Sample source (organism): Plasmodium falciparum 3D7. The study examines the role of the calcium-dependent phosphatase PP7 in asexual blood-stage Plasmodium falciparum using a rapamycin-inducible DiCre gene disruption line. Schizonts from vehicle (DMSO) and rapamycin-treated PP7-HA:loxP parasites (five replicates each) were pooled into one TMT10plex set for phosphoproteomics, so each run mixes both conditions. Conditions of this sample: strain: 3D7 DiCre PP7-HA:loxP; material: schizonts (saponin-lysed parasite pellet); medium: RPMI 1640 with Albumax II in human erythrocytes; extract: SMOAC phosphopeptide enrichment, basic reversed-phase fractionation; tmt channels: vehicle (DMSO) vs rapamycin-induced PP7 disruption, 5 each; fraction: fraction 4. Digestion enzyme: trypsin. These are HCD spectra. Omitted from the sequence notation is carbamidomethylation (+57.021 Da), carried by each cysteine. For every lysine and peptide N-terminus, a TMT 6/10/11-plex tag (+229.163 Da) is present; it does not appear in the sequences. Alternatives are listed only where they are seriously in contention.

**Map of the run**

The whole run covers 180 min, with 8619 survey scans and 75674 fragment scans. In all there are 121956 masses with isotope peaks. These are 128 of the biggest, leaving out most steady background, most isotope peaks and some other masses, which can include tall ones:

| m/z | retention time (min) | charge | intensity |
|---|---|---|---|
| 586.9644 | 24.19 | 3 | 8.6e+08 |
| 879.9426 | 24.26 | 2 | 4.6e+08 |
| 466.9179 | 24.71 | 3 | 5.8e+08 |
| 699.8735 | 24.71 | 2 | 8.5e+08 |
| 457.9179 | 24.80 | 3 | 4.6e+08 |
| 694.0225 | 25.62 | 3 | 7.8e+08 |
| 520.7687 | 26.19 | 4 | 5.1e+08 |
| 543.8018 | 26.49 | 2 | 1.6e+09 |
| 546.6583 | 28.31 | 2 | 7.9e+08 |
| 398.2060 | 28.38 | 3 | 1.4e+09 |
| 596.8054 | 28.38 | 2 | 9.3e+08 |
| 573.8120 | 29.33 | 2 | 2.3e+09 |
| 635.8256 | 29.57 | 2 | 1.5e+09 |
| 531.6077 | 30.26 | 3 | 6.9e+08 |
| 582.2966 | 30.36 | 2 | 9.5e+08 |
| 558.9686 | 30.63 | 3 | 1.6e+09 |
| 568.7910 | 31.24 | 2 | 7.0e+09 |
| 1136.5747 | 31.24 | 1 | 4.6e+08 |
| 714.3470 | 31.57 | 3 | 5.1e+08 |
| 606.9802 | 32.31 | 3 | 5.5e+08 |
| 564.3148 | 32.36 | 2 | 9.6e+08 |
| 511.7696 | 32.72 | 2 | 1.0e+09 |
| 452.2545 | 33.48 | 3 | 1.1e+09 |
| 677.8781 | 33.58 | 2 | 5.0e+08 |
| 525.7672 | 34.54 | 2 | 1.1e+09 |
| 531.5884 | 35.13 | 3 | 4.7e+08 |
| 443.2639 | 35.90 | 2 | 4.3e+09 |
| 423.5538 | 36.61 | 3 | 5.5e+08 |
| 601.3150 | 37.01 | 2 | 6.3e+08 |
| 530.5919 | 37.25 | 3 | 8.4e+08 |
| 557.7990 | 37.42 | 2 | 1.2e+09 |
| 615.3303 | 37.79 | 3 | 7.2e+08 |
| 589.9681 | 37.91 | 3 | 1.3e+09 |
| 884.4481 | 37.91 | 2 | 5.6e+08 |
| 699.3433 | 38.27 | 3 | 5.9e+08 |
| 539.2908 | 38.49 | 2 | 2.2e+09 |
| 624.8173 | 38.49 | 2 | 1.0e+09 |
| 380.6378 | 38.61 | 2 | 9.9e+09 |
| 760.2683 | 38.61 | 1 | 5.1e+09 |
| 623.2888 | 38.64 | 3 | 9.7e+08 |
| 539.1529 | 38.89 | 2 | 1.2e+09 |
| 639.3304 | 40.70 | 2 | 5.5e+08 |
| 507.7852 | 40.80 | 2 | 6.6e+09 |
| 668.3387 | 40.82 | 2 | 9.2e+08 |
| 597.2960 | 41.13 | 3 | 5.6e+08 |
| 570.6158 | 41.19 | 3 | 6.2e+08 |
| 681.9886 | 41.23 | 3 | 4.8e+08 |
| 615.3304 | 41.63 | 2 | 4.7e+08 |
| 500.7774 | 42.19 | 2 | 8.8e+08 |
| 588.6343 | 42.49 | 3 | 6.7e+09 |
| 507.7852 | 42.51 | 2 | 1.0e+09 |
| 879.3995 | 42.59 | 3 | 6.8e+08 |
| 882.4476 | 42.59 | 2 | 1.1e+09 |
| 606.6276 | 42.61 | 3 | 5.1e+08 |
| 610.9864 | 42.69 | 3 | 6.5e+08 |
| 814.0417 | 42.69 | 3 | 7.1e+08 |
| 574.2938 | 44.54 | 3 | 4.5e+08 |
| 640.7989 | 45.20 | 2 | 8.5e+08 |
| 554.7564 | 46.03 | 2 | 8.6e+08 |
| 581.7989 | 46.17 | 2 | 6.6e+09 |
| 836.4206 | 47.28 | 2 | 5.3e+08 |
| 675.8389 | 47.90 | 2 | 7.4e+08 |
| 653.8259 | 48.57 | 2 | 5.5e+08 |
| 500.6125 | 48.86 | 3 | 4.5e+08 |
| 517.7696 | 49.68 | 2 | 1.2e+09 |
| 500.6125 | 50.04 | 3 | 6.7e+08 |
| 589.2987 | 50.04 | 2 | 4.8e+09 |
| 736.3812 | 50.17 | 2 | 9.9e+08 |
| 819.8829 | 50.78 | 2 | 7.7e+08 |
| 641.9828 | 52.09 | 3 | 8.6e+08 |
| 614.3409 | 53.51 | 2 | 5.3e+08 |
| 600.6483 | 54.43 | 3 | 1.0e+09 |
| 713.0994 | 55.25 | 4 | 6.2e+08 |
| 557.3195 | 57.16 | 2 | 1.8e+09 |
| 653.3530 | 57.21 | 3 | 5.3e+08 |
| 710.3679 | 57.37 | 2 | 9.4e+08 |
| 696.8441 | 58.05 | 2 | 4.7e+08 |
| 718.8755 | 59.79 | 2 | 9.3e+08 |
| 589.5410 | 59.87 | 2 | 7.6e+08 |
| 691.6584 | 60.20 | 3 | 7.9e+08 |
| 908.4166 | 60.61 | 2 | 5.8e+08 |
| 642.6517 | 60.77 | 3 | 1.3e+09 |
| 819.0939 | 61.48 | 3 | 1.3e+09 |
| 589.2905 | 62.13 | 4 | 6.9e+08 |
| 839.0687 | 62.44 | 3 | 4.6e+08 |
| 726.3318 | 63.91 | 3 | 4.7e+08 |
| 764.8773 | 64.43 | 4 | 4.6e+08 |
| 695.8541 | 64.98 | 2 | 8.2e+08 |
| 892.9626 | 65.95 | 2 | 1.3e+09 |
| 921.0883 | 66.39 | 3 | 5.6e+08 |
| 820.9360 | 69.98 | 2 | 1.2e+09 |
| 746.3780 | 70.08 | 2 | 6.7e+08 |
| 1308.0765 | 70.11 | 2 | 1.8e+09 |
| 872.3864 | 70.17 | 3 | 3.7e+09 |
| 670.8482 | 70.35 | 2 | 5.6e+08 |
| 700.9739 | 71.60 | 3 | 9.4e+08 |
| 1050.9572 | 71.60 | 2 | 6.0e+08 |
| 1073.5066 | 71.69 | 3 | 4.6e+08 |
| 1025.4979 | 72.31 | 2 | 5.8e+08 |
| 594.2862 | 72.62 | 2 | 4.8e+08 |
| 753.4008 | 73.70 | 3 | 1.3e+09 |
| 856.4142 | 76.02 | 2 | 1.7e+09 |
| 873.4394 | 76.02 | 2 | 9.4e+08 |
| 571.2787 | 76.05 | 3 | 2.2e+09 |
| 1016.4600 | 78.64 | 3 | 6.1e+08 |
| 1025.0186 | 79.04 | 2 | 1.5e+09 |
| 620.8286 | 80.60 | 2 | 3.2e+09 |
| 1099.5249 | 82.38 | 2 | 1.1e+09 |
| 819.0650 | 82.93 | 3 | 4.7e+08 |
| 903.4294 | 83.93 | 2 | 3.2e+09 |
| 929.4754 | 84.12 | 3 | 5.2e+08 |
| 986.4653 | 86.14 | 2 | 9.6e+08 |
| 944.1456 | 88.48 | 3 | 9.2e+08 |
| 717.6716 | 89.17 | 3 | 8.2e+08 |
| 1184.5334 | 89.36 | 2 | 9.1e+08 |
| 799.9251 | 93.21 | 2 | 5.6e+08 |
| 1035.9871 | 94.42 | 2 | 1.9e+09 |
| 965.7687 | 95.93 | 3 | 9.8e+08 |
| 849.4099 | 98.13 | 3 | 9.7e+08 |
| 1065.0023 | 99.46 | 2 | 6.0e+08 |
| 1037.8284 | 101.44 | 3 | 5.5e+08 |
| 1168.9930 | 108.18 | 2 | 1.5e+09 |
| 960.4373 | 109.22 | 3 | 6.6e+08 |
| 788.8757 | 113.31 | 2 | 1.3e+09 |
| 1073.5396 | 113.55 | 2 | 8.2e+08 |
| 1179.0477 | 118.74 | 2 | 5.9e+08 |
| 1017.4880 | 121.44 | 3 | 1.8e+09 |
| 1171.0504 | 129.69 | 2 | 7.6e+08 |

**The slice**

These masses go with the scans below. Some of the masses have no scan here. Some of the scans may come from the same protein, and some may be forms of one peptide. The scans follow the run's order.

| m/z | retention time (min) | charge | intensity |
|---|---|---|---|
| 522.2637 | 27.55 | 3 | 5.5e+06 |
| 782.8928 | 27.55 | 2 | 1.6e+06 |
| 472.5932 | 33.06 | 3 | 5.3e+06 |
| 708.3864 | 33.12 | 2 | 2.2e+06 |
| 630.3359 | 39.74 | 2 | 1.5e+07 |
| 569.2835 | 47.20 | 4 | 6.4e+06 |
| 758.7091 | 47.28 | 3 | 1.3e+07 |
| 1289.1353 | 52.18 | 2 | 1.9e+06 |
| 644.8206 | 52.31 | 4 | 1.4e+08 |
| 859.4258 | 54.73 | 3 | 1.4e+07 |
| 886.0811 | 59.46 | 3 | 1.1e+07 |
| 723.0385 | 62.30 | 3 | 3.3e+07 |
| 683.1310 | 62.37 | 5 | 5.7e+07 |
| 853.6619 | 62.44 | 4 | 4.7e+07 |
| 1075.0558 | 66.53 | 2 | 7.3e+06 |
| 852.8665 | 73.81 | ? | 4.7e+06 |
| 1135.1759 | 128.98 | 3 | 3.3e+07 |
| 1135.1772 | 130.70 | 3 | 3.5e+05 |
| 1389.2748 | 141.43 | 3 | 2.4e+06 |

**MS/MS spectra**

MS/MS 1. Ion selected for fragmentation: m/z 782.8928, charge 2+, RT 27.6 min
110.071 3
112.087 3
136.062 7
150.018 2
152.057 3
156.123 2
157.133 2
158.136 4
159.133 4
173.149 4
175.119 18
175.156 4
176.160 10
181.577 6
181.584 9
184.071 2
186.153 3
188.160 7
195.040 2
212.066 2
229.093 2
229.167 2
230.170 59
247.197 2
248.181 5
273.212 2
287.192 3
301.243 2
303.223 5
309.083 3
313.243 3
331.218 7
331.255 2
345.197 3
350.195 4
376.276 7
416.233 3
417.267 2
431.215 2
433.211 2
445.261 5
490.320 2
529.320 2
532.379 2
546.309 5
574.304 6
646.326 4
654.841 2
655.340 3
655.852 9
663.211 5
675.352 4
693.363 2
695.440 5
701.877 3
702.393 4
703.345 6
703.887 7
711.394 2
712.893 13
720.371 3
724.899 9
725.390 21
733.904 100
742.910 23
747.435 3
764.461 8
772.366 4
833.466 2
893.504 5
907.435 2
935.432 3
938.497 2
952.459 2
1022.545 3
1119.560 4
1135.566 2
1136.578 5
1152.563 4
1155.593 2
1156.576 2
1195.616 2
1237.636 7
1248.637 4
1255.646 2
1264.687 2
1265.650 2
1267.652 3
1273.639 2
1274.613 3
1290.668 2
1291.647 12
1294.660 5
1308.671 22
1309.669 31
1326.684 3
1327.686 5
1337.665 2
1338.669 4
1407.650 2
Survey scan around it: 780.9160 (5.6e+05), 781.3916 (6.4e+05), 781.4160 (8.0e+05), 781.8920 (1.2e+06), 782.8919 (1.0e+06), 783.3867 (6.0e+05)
Peptide candidates:
* TNEES[+79.9663]YKR [0.99]
Matched peaks:
733.90,precursor-H3PO4++
230.17,tag ion
175.12,y1
764.46,y4-H3PO4
331.22,b1
574.30,b3
703.35,b4
445.26,b2
546.31,a3
303.22,a1
893.50,y5-H3PO4
695.44,y3
675.35,a4
772.37,b5-H3PO4
1022.55,y6-H3PO4
935.43,b6-H3PO4
112.09,immonium R-NH3
417.27,a2
532.38,y2

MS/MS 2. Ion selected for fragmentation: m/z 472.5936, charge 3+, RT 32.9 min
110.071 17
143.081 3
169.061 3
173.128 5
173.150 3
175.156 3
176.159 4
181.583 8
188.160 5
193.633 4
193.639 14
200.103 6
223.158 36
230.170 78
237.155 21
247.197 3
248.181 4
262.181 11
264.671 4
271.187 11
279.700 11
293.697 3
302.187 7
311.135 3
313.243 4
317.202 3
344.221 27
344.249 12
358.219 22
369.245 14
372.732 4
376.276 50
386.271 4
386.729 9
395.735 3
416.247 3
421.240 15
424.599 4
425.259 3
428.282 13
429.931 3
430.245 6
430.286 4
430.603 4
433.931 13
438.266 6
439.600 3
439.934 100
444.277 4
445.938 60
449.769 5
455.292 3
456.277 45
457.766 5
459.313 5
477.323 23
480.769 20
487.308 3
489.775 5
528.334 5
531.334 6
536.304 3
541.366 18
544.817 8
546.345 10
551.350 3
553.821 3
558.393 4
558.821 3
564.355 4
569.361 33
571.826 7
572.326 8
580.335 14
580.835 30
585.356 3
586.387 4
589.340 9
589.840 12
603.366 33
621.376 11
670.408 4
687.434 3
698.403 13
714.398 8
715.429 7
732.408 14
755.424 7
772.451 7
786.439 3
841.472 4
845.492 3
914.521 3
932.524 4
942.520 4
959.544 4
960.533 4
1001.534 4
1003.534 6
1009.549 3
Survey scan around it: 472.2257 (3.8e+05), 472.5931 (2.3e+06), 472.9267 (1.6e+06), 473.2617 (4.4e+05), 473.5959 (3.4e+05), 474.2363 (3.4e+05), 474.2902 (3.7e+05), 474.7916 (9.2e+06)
Peptide candidates:
* RSIEGS[+79.9663]TK [0.98]
Matched peaks:
439.93,precursor-H3PO4+++
230.17,tag ion
376.28,y1
456.28,b2-NH3
603.37,y4-H3PO4
569.36,b3-NH3
477.32,y2
358.22,b4++
237.16,b2++
421.24,b6-H3PO4++
193.64,b1++
732.41,y5-H3PO4
698.40,b4-NH3
546.35,y3-H3PO4
386.73,b5++
302.19,y4-H3PO4++
755.42,b5-NH3
772.45,b5
715.43,b4
459.31,y2-H2O
558.39,a3
942.52,b7-H3PO4
386.27,b1
932.52,y7-H3PO4
841.47,b6-H3PO4
586.39,b3
455.29,b2-H2O
687.43,a4
293.70,b3++
845.49,y6-H3PO4

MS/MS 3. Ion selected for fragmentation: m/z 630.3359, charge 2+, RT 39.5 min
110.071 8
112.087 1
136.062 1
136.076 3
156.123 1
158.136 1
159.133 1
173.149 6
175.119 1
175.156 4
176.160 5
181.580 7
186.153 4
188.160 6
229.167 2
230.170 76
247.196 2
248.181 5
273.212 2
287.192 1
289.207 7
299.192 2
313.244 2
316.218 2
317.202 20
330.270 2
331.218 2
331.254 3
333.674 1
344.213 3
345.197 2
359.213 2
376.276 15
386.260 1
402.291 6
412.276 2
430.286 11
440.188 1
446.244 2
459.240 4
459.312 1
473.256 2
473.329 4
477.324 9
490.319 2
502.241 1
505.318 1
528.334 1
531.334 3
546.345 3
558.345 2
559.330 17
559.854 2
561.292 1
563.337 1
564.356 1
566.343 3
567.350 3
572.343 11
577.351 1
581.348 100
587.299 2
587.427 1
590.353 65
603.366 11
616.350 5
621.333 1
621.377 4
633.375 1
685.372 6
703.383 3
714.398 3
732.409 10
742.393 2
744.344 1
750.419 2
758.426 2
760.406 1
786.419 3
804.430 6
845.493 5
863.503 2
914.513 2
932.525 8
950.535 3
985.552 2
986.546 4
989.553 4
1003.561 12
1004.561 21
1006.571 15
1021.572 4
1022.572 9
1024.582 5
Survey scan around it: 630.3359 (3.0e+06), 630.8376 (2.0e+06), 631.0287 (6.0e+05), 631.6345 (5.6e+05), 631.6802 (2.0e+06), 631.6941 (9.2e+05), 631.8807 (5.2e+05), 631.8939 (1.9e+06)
Against scan 2, the neutral mass is about 156.10 Da lighter. Recurring here: that scan's y1 and y2. Moved by the same mass: that scan's b3 to 430.29 (b2 here), b4 to 559.33 (b3 here), b5 to 616.35 (b4 here).
Peptide candidates:
* SIEGS[+79.9663]TK [0.85]
* SIEGST[+79.9663]K [0.10]
Same sequence; the site is what is uncertain.
Matched peaks (top candidate):
581.35,precursor-H3PO4++
230.17,tag ion
317.20,b1
559.33,b3
376.28,y1
603.37,y4-H3PO4
430.29,b2
732.41,y5-H3PO4
477.32,y2
289.21,a1
685.37,b5-H3PO4
402.29,a2
616.35,b4
845.49,y6-H3PO4
546.35,y3-H3PO4
531.33,a3
786.42,b6-H3PO4
412.28,b2-H2O
459.31,y2-H2O
621.33,precursor-H2O++

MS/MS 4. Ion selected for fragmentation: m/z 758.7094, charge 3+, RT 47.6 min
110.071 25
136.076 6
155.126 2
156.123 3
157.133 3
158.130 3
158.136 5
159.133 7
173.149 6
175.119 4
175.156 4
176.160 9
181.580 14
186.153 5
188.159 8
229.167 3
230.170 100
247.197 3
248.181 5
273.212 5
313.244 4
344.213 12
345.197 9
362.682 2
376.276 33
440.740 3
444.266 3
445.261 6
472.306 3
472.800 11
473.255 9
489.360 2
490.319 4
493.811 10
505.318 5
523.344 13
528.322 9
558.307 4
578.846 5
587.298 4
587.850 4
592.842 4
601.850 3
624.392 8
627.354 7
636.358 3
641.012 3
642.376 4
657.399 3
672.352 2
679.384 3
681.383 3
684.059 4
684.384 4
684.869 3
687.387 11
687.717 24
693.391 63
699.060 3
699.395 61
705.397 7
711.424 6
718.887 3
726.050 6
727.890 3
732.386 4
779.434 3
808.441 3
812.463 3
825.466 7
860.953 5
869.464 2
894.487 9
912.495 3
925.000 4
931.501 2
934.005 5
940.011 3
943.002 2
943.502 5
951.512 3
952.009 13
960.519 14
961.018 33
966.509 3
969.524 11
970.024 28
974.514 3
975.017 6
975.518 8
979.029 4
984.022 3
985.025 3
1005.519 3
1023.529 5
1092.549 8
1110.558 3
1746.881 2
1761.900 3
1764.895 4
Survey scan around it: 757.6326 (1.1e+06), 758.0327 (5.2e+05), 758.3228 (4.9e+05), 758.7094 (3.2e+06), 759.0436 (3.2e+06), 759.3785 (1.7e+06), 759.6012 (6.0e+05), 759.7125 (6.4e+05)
Peptide candidates:
* NEKRS[+79.9663]ES[+79.9663]NSTFK [0.98]
Matched peaks:
230.17,tag ion
376.28,y1
523.34,y2
344.21,b1
493.81,b4++
473.26,b2
528.32,b5-H3PO4++
894.49,y6-H3PO4
624.39,y3
825.47,y5
445.26,a2
726.05,precursor-H3PO4+++
711.42,y4
1023.53,y7-H3PO4
592.84,b6-H3PO4++
808.44,y5-NH3

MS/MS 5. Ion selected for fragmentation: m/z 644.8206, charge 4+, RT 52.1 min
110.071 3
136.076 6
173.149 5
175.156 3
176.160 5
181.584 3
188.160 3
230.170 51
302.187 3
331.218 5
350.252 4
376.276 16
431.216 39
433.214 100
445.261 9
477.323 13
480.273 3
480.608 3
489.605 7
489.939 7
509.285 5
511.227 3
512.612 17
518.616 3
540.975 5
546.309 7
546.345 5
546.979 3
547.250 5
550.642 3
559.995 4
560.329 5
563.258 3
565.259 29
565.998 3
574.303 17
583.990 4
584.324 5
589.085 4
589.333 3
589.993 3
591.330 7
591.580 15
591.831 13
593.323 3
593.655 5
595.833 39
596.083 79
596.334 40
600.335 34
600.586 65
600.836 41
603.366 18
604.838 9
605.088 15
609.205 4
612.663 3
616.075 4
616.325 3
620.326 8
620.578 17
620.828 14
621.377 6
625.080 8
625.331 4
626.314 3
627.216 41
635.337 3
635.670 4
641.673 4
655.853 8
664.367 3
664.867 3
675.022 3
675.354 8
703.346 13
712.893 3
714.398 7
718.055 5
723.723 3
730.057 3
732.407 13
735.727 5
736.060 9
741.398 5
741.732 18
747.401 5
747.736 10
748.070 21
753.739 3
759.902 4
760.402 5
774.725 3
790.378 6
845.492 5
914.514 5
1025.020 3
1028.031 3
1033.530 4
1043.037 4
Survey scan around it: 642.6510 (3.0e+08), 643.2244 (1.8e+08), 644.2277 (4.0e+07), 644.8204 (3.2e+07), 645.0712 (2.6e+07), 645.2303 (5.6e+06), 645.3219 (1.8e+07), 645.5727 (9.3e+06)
Against scan 1, this peptide measures about 1011.48 Da heavier. Shared peaks include that scan's b1, b2, b3 and b4.
Peptide candidates:
* TNEESYKRS[+79.9663]IEGS[+79.9663]TK [0.75]
* TNEESY[+79.9663]KRSIEGS[+79.9663]TK [0.15]
Same sequence; the site is what is uncertain.
Matched peaks (top candidate):
230.17,tag ion
603.37,y4-H3PO4
574.30,b3
620.58,precursor-H3PO4++++ isotope
376.28,y1
620.83,precursor-H3PO4++++ 2nd isotope
732.41,y5-H3PO4
703.35,b4
477.32,y2
445.26,b2
620.33,precursor-H3PO4++++
655.85,b7++
675.35,a4
489.94,b8+++ isotope
546.31,a3
489.61,b8+++
136.08,immonium Y
790.38,b5
845.49,y6-H3PO4
546.35,y3-H3PO4
331.22,b1
302.19,y4-H3PO4++
626.31,y3-H2O

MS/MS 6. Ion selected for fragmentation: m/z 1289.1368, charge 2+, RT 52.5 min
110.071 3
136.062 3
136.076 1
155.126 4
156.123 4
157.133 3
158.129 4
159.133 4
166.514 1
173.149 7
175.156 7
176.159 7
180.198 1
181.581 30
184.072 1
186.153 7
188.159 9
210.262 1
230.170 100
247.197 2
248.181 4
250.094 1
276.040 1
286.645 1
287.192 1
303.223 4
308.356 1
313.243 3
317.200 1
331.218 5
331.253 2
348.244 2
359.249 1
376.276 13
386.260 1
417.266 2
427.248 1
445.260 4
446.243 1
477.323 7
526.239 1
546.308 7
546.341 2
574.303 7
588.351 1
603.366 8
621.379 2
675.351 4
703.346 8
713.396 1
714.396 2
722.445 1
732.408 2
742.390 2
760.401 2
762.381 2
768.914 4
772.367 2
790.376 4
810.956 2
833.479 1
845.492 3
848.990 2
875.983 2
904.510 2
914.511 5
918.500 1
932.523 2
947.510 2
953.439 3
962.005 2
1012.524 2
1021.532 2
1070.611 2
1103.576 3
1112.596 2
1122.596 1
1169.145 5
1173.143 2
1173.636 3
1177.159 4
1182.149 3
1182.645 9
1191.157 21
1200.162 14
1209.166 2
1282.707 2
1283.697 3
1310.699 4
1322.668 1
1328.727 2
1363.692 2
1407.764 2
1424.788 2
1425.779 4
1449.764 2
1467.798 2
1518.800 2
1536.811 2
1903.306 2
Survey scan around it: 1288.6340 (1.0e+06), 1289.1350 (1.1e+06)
Peptide candidates:
* TNEESYKRS[+79.9663]IEGS[+79.9663]TK at M+1 [0.95]
Matched peaks:
230.17,tag ion
376.28,y1
703.35,b4
603.37,y4-H3PO4
574.30,b3
546.31,a3
477.32,y2
331.22,b1
1310.70,b7
675.35,a4
303.22,a1
445.26,b2
790.38,b5
845.49,y6-H3PO4
953.44,b6
1449.76,b8-NH3
732.41,y5-H3PO4
762.38,a5
546.34,y3-H3PO4
772.37,b5-H2O
417.27,a2
1282.71,a7
359.25,y1-NH3
136.08,immonium Y
427.25,b2-H2O

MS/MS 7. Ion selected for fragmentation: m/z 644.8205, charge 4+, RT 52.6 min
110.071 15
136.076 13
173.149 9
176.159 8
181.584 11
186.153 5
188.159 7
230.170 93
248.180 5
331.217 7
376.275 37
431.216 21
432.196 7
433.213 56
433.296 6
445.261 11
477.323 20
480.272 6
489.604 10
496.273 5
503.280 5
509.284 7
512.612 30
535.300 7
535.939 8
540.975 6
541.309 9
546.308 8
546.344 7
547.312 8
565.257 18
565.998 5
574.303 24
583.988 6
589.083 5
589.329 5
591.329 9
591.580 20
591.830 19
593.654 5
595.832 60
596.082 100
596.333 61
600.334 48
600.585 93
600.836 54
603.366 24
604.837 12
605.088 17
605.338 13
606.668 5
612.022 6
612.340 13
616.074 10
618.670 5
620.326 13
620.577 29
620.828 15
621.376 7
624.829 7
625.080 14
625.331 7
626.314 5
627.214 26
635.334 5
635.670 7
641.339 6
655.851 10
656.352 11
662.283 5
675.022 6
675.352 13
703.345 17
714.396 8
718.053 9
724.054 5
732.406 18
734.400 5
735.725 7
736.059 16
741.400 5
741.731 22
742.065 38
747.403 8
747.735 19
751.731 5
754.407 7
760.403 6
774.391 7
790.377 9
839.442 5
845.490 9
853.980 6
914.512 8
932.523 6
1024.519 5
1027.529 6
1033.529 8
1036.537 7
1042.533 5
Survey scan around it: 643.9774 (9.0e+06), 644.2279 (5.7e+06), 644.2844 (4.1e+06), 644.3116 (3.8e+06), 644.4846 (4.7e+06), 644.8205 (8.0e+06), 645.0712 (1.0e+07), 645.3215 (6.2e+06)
Peptide candidates:
* TNEESY[+79.9663]KRSIEGS[+79.9663]TK [0.40]
* TNEESYKRS[+79.9663]IEGS[+79.9663]TK [0.30]
* TNEESY[+79.9663]KRS[+79.9663]IEGSTK [0.10]
* something unlisted [0.20]
Same sequence; the site is what is uncertain.
Matched peaks (top candidate):
230.17,tag ion
376.28,y1
620.58,precursor-H3PO4++++ isotope
603.37,y4-H3PO4
574.30,b3
477.32,y2
732.41,y5-H3PO4
703.35,b4
620.83,precursor-H3PO4++++ 2nd isotope
136.08,immonium Y
675.35,a4
620.33,precursor-H3PO4++++
445.26,b2
845.49,y6-H3PO4
790.38,b5
546.31,a3
331.22,b1
546.34,y3-H3PO4
932.52,y7-H3PO4
626.31,y3-H2O

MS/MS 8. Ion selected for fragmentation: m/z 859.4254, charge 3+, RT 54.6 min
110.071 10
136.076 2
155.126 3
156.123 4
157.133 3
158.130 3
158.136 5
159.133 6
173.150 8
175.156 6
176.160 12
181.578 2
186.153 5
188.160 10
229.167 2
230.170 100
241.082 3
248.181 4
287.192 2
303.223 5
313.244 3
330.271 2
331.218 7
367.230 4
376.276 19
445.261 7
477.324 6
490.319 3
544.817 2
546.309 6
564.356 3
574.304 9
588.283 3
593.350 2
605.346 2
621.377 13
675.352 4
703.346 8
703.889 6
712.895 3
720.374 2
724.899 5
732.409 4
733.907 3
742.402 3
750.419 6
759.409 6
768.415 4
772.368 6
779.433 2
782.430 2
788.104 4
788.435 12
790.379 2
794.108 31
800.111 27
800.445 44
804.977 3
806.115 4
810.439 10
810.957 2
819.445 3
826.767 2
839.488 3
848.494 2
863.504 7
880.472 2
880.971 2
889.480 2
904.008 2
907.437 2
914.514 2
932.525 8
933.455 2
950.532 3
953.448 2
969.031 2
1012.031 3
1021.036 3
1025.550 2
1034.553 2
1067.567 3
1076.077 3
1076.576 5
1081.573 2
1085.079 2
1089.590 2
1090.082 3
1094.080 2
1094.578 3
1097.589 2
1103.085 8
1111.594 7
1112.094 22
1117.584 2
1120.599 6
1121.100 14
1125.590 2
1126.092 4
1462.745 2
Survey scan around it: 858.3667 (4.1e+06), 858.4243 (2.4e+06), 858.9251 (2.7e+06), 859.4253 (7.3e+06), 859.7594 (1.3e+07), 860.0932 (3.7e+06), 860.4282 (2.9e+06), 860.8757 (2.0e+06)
Compared with scan 1, this peptide measures about 1011.48 Da heavier. Shared peaks include that scan's b1, b2, b3 and b4.
Peptide candidates:
* TNEES[+79.9663]YKRS[+79.9663]IEGSTK [0.95]
Matched peaks:
230.17,tag ion
376.28,y1
621.38,y4
574.30,b3
932.53,y7-H3PO4
703.35,b4
445.26,b2
331.22,b1
863.50,y6
546.31,a3
750.42,y5
477.32,y2
772.37,b5-H3PO4
303.22,a1
724.90,b8-H3PO4++
675.35,a4
732.41,y5-H2O
564.36,y3
804.98,y10-H3PO4++
136.08,immonium Y
826.77,precursor-H3PO4+++
544.82,y8-H3PO4++

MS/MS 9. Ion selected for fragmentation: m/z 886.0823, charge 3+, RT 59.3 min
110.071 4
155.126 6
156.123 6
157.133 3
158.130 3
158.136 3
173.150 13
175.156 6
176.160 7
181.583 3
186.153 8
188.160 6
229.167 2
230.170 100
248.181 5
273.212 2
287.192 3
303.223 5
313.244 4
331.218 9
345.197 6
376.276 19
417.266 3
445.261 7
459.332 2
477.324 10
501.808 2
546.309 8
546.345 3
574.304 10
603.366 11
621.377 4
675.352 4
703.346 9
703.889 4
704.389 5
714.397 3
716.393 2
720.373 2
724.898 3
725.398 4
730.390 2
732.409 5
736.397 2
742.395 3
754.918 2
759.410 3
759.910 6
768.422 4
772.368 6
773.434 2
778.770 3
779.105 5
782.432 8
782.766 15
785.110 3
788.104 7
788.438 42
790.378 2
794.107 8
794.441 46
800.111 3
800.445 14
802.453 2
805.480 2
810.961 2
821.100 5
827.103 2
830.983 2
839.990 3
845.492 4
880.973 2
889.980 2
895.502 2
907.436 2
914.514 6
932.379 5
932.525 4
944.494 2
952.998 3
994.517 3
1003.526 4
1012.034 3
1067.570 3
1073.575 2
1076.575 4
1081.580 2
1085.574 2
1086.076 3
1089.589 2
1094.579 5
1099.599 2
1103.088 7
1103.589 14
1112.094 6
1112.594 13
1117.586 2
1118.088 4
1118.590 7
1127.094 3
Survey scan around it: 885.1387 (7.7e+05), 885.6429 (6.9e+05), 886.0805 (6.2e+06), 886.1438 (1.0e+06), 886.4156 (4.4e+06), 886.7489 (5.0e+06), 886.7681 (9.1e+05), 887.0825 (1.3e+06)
Peptide candidates:
* TNEES[+79.9663]YKRS[+79.9663]IEGS[+79.9663]TK [0.35]
* TNEES[+79.9663]Y[+79.9663]KRSIEGS[+79.9663]TK [0.25]
* TNEESY[+79.9663]KRS[+79.9663]IEGS[+79.9663]TK [0.20]
* TNEES[+79.9663]Y[+79.9663]KRS[+79.9663]IEGSTK [0.10]
Same sequence; the site is what is uncertain.
Matched peaks (top candidate):
230.17,tag ion
376.28,y1
603.37,y4-H3PO4
574.30,b3
477.32,y2
703.35,b4
331.22,b1
546.31,a3
445.26,b2
772.37,b5-H3PO4
732.41,y5-H3PO4
303.22,a1
675.35,a4
725.40,b8-H3PO4++ isotope
845.49,y6-H3PO4
546.35,y3-H3PO4
724.90,b8-H3PO4++
417.27,a2

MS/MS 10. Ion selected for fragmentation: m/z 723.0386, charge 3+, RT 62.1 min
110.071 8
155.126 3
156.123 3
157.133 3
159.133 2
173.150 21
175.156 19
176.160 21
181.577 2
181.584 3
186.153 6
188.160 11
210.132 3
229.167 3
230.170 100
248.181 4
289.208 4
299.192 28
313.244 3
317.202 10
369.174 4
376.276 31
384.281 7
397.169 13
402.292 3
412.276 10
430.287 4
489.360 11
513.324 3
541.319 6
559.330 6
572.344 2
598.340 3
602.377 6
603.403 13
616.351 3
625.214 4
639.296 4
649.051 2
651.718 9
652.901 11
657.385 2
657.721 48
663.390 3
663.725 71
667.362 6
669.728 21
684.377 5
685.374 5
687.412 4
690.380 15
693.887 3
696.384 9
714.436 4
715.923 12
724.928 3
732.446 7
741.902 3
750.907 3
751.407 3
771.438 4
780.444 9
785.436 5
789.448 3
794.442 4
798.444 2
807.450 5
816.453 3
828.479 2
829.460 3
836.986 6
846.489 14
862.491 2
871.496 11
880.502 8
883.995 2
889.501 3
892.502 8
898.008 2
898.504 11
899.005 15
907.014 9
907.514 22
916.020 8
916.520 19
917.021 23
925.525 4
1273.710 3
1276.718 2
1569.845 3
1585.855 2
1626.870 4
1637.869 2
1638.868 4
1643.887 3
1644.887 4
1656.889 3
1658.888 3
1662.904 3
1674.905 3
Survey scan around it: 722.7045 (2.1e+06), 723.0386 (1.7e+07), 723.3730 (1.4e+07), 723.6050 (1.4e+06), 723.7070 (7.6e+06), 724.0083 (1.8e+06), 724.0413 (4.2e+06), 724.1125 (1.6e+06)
Peptide candidates:
* S[+79.9663]IEGS[+79.9663]TKNENLK [0.75]
* S[+79.9663]IEGST[+79.9663]KNENLK [0.25]
Same sequence; the site is what is uncertain.
Matched peaks (top candidate):
230.17,tag ion
376.28,y1
690.38,precursor-H3PO4+++
846.49,y5
603.40,y3
397.17,b1
715.92,y9-H3PO4++
652.90,y7++
489.36,y2
412.28,b2-H3PO4
780.44,y10-H3PO4++
732.45,y4
602.38,y6++
541.32,b3-H3PO4
836.99,y11-H3PO4++
369.17,a1
639.30,b3
714.44,y4-H2O
687.41,y8-H3PO4++
829.46,y5-NH3
598.34,b4-H3PO4
828.48,y5-H2O

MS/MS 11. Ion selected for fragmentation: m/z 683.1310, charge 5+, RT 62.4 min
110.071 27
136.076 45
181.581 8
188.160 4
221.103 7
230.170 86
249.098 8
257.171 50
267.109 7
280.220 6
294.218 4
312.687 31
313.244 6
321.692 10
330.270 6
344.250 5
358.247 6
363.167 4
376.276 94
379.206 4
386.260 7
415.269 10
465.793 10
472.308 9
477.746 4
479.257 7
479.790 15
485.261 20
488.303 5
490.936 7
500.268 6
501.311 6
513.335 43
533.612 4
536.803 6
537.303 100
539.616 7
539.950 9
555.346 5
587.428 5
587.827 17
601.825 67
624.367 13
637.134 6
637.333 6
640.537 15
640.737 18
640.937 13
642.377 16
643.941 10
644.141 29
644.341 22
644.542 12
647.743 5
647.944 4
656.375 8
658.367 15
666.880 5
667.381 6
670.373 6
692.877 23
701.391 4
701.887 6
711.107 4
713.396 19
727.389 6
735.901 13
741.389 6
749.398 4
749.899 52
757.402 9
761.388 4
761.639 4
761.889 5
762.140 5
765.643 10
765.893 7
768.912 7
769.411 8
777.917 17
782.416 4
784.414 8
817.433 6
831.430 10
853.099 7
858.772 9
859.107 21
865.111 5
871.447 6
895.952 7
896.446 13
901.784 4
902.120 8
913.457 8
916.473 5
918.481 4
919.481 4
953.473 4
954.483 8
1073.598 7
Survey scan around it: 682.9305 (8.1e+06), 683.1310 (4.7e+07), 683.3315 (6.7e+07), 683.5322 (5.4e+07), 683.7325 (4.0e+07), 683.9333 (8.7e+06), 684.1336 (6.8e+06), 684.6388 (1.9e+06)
Peptide candidates:
* KQNEDEIS[+79.9663]NYENKT[+79.9663]NDEHK [0.99]
Matched peaks:
537.30,b5++
376.28,y1
230.17,tag ion
601.83,b6++
749.90,b9-H3PO4++
257.17,y2++
136.08,immonium Y
513.34,y2
312.69,y3-H2O++
110.07,immonium H
692.88,b8-H3PO4++
713.40,y8-H3PO4++
777.92,y9-H3PO4++
642.38,y3
479.79,b4++
658.37,b7++
896.45,b11-H3PO4++ isotope
624.37,y3-H2O
831.43,b10-H3PO4++
415.27,b3++
321.69,y3++
472.31,int(NK)
757.40,y4
954.48,y6-H3PO4
656.38,y7-H3PO4++
249.10,int(EH-H2O)
895.95,b11-H3PO4++
1073.60,b5
267.11,int(EH)
871.45,y5
358.25,b2++
916.47,y11-H3PO4++
587.43,b1
379.21,y4++
294.22,b1++
477.75,y6-H3PO4++

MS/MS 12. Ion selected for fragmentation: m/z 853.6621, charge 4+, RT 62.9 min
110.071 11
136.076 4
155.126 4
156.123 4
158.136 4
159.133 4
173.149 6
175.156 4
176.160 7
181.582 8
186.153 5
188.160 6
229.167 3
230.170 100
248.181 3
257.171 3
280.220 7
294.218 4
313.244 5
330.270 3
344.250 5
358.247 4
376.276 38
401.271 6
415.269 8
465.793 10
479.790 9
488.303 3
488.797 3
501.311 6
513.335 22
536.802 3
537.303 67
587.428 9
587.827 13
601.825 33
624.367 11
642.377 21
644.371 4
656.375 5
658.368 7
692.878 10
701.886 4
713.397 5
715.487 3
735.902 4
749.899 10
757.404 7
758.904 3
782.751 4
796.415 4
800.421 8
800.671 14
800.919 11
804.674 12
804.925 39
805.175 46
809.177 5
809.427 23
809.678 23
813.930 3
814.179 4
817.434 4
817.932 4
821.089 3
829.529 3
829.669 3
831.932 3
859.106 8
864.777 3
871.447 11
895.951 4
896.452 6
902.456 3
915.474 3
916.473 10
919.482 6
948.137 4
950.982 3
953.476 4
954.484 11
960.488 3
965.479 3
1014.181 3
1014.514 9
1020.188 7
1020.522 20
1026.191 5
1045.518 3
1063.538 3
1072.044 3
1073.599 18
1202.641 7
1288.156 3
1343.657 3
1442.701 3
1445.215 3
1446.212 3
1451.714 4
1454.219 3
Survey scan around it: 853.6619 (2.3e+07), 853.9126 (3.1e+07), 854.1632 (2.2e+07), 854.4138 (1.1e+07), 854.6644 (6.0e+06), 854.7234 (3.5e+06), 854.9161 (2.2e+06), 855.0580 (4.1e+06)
The same neutral mass as scan 11, at another charge. Shared peaks include scan 11's b6++, b7++, y1, y2, y2++, y3, y4 and y5.
Peptide candidates:
* KQNEDEIS[+79.9663]NYENKT[+79.9663]NDEHK [0.98]
Matched peaks:
230.17,tag ion
537.30,b5++
376.28,y1
601.83,b6++
513.34,y2
642.38,y3
1073.60,b5
624.37,y3-H2O
954.48,y6-H3PO4
871.45,y5
110.07,immonium H
749.90,b9-H3PO4++
916.47,y11-H3PO4++
692.88,b8-H3PO4++
479.79,b4++
587.43,b1
415.27,b3++
1202.64,b6
757.40,y4
658.37,b7++
896.45,b11-H3PO4++ isotope
656.38,y7-H3PO4++
713.40,y8-H3PO4++
895.95,b11-H3PO4++
136.08,immonium Y
294.22,b1++
358.25,b2++
829.53,b3
715.49,b2
257.17,y2++

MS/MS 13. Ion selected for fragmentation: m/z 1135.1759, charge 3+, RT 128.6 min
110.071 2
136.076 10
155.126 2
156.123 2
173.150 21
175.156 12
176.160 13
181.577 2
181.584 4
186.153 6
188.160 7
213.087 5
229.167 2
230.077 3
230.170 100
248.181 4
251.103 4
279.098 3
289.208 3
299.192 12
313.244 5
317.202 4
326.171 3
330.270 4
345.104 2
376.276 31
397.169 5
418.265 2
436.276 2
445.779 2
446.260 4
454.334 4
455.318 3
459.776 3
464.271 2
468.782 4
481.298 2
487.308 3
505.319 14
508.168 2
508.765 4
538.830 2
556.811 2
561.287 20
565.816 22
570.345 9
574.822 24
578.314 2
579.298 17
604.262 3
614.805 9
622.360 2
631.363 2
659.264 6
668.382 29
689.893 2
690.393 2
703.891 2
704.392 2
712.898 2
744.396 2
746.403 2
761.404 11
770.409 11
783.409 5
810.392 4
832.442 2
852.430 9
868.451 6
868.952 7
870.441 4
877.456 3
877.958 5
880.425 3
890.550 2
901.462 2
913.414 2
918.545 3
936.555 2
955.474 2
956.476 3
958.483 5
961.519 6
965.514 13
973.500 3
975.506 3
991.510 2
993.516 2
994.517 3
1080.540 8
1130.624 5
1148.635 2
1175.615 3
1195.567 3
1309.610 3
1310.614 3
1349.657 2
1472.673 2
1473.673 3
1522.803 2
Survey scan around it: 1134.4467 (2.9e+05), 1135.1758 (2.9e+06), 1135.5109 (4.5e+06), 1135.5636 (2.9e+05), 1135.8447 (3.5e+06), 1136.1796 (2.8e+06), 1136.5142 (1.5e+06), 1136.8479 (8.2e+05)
Peptide candidates:
* S[+79.9663]FDKPDIYDVDYNDDIS[+79.9663]DYEK [0.99]
Matched peaks:
230.17,tag ion
376.28,y1
668.38,y3
565.82,b6-H3PO4++
561.29,b3-H3PO4
505.32,y2
965.51,y6-H3PO4
761.40,b9-H3PO4++
136.08,immonium Y
570.35,int(DKP)
852.43,y5-H3PO4
614.81,b6++
1080.54,y7-H3PO4
868.95,b11-H3PO4++ isotope
659.26,b3
868.45,b11-H3PO4++
1130.62,b6-H3PO4
783.41,y4
397.17,b1
446.26,b2-H3PO4
508.77,b4++
810.39,b9++
1195.57,y8-H3PO4
487.31,y2-H2O
459.78,b4-H3PO4++
604.26,int(PDIYD)
1310.61,y9-H3PO4 isotope
1309.61,y9-H3PO4
326.17,int(PDI)
1473.67,y10-H3PO4 isotope
918.55,b4-H3PO4
622.36,b7-H3PO4++
1472.67,y10-H3PO4
704.39,b8-H3PO4++ isotope
703.89,b8-H3PO4++
345.10,int(NDD)
508.17,int(DYND)

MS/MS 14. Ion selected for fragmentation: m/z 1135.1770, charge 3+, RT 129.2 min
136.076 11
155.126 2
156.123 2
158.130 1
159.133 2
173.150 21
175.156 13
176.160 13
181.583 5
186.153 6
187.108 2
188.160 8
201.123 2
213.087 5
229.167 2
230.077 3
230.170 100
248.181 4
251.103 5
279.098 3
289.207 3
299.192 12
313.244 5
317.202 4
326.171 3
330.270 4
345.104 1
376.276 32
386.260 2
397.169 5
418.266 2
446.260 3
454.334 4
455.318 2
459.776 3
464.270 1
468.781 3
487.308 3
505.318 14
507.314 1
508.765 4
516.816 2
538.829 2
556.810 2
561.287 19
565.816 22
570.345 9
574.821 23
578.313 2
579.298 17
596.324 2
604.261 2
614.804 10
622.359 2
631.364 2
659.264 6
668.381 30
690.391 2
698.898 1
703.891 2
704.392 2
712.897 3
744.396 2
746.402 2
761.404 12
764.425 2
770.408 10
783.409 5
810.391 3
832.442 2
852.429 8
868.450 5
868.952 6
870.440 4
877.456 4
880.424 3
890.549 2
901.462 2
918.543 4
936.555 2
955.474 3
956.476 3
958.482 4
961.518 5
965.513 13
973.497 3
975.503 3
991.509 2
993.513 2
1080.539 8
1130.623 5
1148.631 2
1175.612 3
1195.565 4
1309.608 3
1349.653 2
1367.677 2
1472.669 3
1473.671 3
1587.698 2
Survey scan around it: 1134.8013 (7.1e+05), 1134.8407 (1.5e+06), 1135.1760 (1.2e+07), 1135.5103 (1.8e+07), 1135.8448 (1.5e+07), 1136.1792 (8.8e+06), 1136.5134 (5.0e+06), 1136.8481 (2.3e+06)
Same precursor as scan 13. Shared peaks include that scan's b3, b4++, b6++, b9++, y1, y2, y3 and y4.
Peptide candidates:
* S[+79.9663]FDKPDIYDVDYNDDIS[+79.9663]DYEK [0.99]
Matched peaks:
230.17,tag ion
376.28,y1
668.38,y3
565.82,b6-H3PO4++
561.29,b3-H3PO4
505.32,y2
965.51,y6-H3PO4
761.40,b9-H3PO4++
136.08,immonium Y
614.80,b6++
570.35,int(DKP)
852.43,y5-H3PO4
1080.54,y7-H3PO4
868.95,b11-H3PO4++ isotope
659.26,b3
868.45,b11-H3PO4++
397.17,b1
1130.62,b6-H3PO4
783.41,y4
508.77,b4++
1195.57,y8-H3PO4
918.54,b4-H3PO4
810.39,b9++
446.26,b2-H3PO4
487.31,y2-H2O
459.78,b4-H3PO4++
1473.67,y10-H3PO4 isotope
326.17,int(PDI)
1472.67,y10-H3PO4
1309.61,y9-H3PO4
704.39,b8-H3PO4++ isotope
703.89,b8-H3PO4++
604.26,int(PDIYD)
622.36,b7-H3PO4++
1587.70,y11-H3PO4
345.10,int(NDD)

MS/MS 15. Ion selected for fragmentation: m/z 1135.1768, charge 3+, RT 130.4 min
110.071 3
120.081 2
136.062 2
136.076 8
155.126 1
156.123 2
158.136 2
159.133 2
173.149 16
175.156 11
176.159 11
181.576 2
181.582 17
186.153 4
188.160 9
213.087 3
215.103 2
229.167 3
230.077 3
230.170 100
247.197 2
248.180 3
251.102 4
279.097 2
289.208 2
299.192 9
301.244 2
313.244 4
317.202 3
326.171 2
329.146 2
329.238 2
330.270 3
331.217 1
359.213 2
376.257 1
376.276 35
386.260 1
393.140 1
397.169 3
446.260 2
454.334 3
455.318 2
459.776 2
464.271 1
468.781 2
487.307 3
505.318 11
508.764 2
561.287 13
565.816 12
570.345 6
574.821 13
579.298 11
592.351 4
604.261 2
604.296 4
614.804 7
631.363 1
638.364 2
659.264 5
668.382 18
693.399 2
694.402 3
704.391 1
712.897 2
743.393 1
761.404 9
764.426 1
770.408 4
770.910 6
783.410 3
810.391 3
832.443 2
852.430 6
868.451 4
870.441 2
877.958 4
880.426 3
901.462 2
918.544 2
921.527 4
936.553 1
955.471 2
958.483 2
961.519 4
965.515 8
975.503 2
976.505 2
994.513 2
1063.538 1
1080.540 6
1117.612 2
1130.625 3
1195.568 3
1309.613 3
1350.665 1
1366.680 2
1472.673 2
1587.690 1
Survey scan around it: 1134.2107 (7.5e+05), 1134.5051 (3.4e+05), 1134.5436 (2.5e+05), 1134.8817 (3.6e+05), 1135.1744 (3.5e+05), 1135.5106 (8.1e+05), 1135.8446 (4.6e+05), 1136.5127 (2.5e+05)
The same precursor as scan 14. Shared peaks include scan 14's b3, b4++, b6++, b9++, y1, y2, y3 and y4.
Peptide candidates:
* S[+79.9663]FDKPDIYDVDYNDDIS[+79.9663]DYEK [0.99]
Matched peaks:
230.17,tag ion
376.28,y1
668.38,y3
561.29,b3-H3PO4
565.82,b6-H3PO4++
505.32,y2
761.40,b9-H3PO4++
136.08,immonium Y
965.52,y6-H3PO4
614.80,b6++
852.43,y5-H3PO4
1080.54,y7-H3PO4
570.35,int(DKP)
659.26,b3
868.45,b11-H3PO4++
1195.57,y8-H3PO4
783.41,y4
397.17,b1
1130.63,b6-H3PO4
487.31,y2-H2O
810.39,b9++
1309.61,y9-H3PO4
604.26,int(PDIYD)
918.54,b4-H3PO4
1472.67,y10-H3PO4
326.17,int(PDI)
120.08,immonium F
508.76,b4++
459.78,b4-H3PO4++
446.26,b2-H3PO4
393.14,int(DYN)
1587.69,y11-H3PO4

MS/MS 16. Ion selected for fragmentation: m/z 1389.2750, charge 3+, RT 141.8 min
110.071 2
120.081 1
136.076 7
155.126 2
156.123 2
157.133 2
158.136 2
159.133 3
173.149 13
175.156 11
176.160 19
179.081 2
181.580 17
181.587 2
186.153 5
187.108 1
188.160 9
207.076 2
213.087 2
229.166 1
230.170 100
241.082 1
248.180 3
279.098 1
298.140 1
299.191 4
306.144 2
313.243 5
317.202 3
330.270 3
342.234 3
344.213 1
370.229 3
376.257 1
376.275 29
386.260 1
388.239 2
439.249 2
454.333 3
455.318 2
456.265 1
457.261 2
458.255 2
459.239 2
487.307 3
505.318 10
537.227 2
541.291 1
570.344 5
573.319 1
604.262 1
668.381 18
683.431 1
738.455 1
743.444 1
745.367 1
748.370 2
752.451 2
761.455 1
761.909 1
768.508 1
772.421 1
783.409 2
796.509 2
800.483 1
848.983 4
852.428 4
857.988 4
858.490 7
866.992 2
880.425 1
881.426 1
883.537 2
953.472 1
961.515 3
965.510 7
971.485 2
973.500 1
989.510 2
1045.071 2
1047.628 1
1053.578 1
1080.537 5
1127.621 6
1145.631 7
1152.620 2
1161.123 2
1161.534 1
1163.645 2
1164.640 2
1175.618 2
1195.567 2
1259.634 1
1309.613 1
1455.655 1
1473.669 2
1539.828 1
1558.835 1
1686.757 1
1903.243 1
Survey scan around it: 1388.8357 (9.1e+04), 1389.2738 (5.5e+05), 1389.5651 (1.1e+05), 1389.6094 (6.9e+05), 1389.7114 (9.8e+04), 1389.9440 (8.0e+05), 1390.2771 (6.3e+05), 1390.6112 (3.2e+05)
Relative to scan 14, the neutral mass is about 762.29 Da heavier. The peaks in common include scan 14's y1, y2, y3 and y4.
Peptide candidates:
* SAS[+79.9663]KSFDKPDIY[+79.9663]DVDY[+79.9663]NDDIS[+79.9663]DYEK [0.70]
* SASKS[+79.9663]FDKPDIY[+79.9663]DVDY[+79.9663]NDDIS[+79.9663]DYEK [0.10]
* S[+79.9663]ASKSFDKPDIY[+79.9663]DVDY[+79.9663]NDDIS[+79.9663]DYEK [0.10]
Same sequence; the site is what is uncertain.
Matched peaks (top candidate):
230.17,tag ion
376.28,y1
668.38,y3
505.32,y2
136.08,immonium Y
965.51,y6-H3PO4
570.34,int(DKP)
1080.54,y7-H3PO4
852.43,y5-H3PO4
487.31,y2-H2O
370.23,b2-H2O
317.20,b1
1164.64,b7-H3PO4 isotope
783.41,y4
457.26,b3-H3PO4
388.24,b2
1163.65,b7-H3PO4
1195.57,y8-H3PO4
537.23,b3-H2O
866.99,b10-H3PO4++
1309.61,y9-H3PO4
120.08,immonium F
683.43,int(KPDI)

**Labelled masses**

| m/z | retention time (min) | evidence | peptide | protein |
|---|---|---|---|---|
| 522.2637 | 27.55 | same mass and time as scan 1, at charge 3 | TNEES[+79.9663]YKR | peptidylprolyl isomerase (Q8IAW1) |
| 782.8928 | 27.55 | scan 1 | TNEES[+79.9663]YKR | peptidylprolyl isomerase (Q8IAW1) |
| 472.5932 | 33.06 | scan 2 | RSIEGS[+79.9663]TK | peptidylprolyl isomerase (Q8IAW1) |
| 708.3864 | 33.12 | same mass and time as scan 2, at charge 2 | RSIEGS[+79.9663]TK | peptidylprolyl isomerase (Q8IAW1) |
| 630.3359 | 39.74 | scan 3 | SIEGS[+79.9663]TK (site uncertain) | peptidylprolyl isomerase (Q8IAW1) |
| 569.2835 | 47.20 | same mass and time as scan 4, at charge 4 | NEKRS[+79.9663]ES[+79.9663]NSTFK | peptidylprolyl isomerase (Q8IAW1) |
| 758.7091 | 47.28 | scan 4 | NEKRS[+79.9663]ES[+79.9663]NSTFK | peptidylprolyl isomerase (Q8IAW1) |
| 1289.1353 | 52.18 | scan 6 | TNEESYKRS[+79.9663]IEGS[+79.9663]TK at M+1 | peptidylprolyl isomerase (Q8IAW1) |
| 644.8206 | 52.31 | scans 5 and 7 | TNEESYKRS[+79.9663]IEGS[+79.9663]TK (site uncertain) | peptidylprolyl isomerase (Q8IAW1) |
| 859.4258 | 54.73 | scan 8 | TNEES[+79.9663]YKRS[+79.9663]IEGSTK | peptidylprolyl isomerase (Q8IAW1) |
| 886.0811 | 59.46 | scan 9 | TNEES[+79.9663]YKRS[+79.9663]IEGS[+79.9663]TK (site uncertain) | peptidylprolyl isomerase (Q8IAW1) |
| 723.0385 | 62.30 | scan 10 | S[+79.9663]IEGS[+79.9663]TKNENLK (site uncertain) | peptidylprolyl isomerase (Q8IAW1) |
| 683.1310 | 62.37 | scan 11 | KQNEDEIS[+79.9663]NYENKT[+79.9663]NDEHK | peptidylprolyl isomerase (Q8IAW1) |
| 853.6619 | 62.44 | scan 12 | KQNEDEIS[+79.9663]NYENKT[+79.9663]NDEHK | peptidylprolyl isomerase (Q8IAW1) |
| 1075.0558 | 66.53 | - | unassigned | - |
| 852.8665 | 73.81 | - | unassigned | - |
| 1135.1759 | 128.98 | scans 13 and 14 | S[+79.9663]FDKPDIYDVDYNDDIS[+79.9663]DYEK | peptidylprolyl isomerase (Q8IAW1) |
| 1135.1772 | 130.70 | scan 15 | S[+79.9663]FDKPDIYDVDYNDDIS[+79.9663]DYEK | peptidylprolyl isomerase (Q8IAW1) |
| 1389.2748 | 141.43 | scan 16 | SAS[+79.9663]KSFDKPDIY[+79.9663]DVDY[+79.9663]NDDIS[+79.9663]DYEK (site uncertain) | peptidylprolyl isomerase (Q8IAW1) |

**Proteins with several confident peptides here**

- Scans 1, 2, 3, 4, 5, 6, 7, 8, 9, 10, 11, 12, 13, 14, 15 and 16: 9 peptides of peptidylprolyl isomerase (PF3D7_0812500, Q8IAW1). These scans cover residues 471-509, 516-540 and 546-557 of its 958 residues.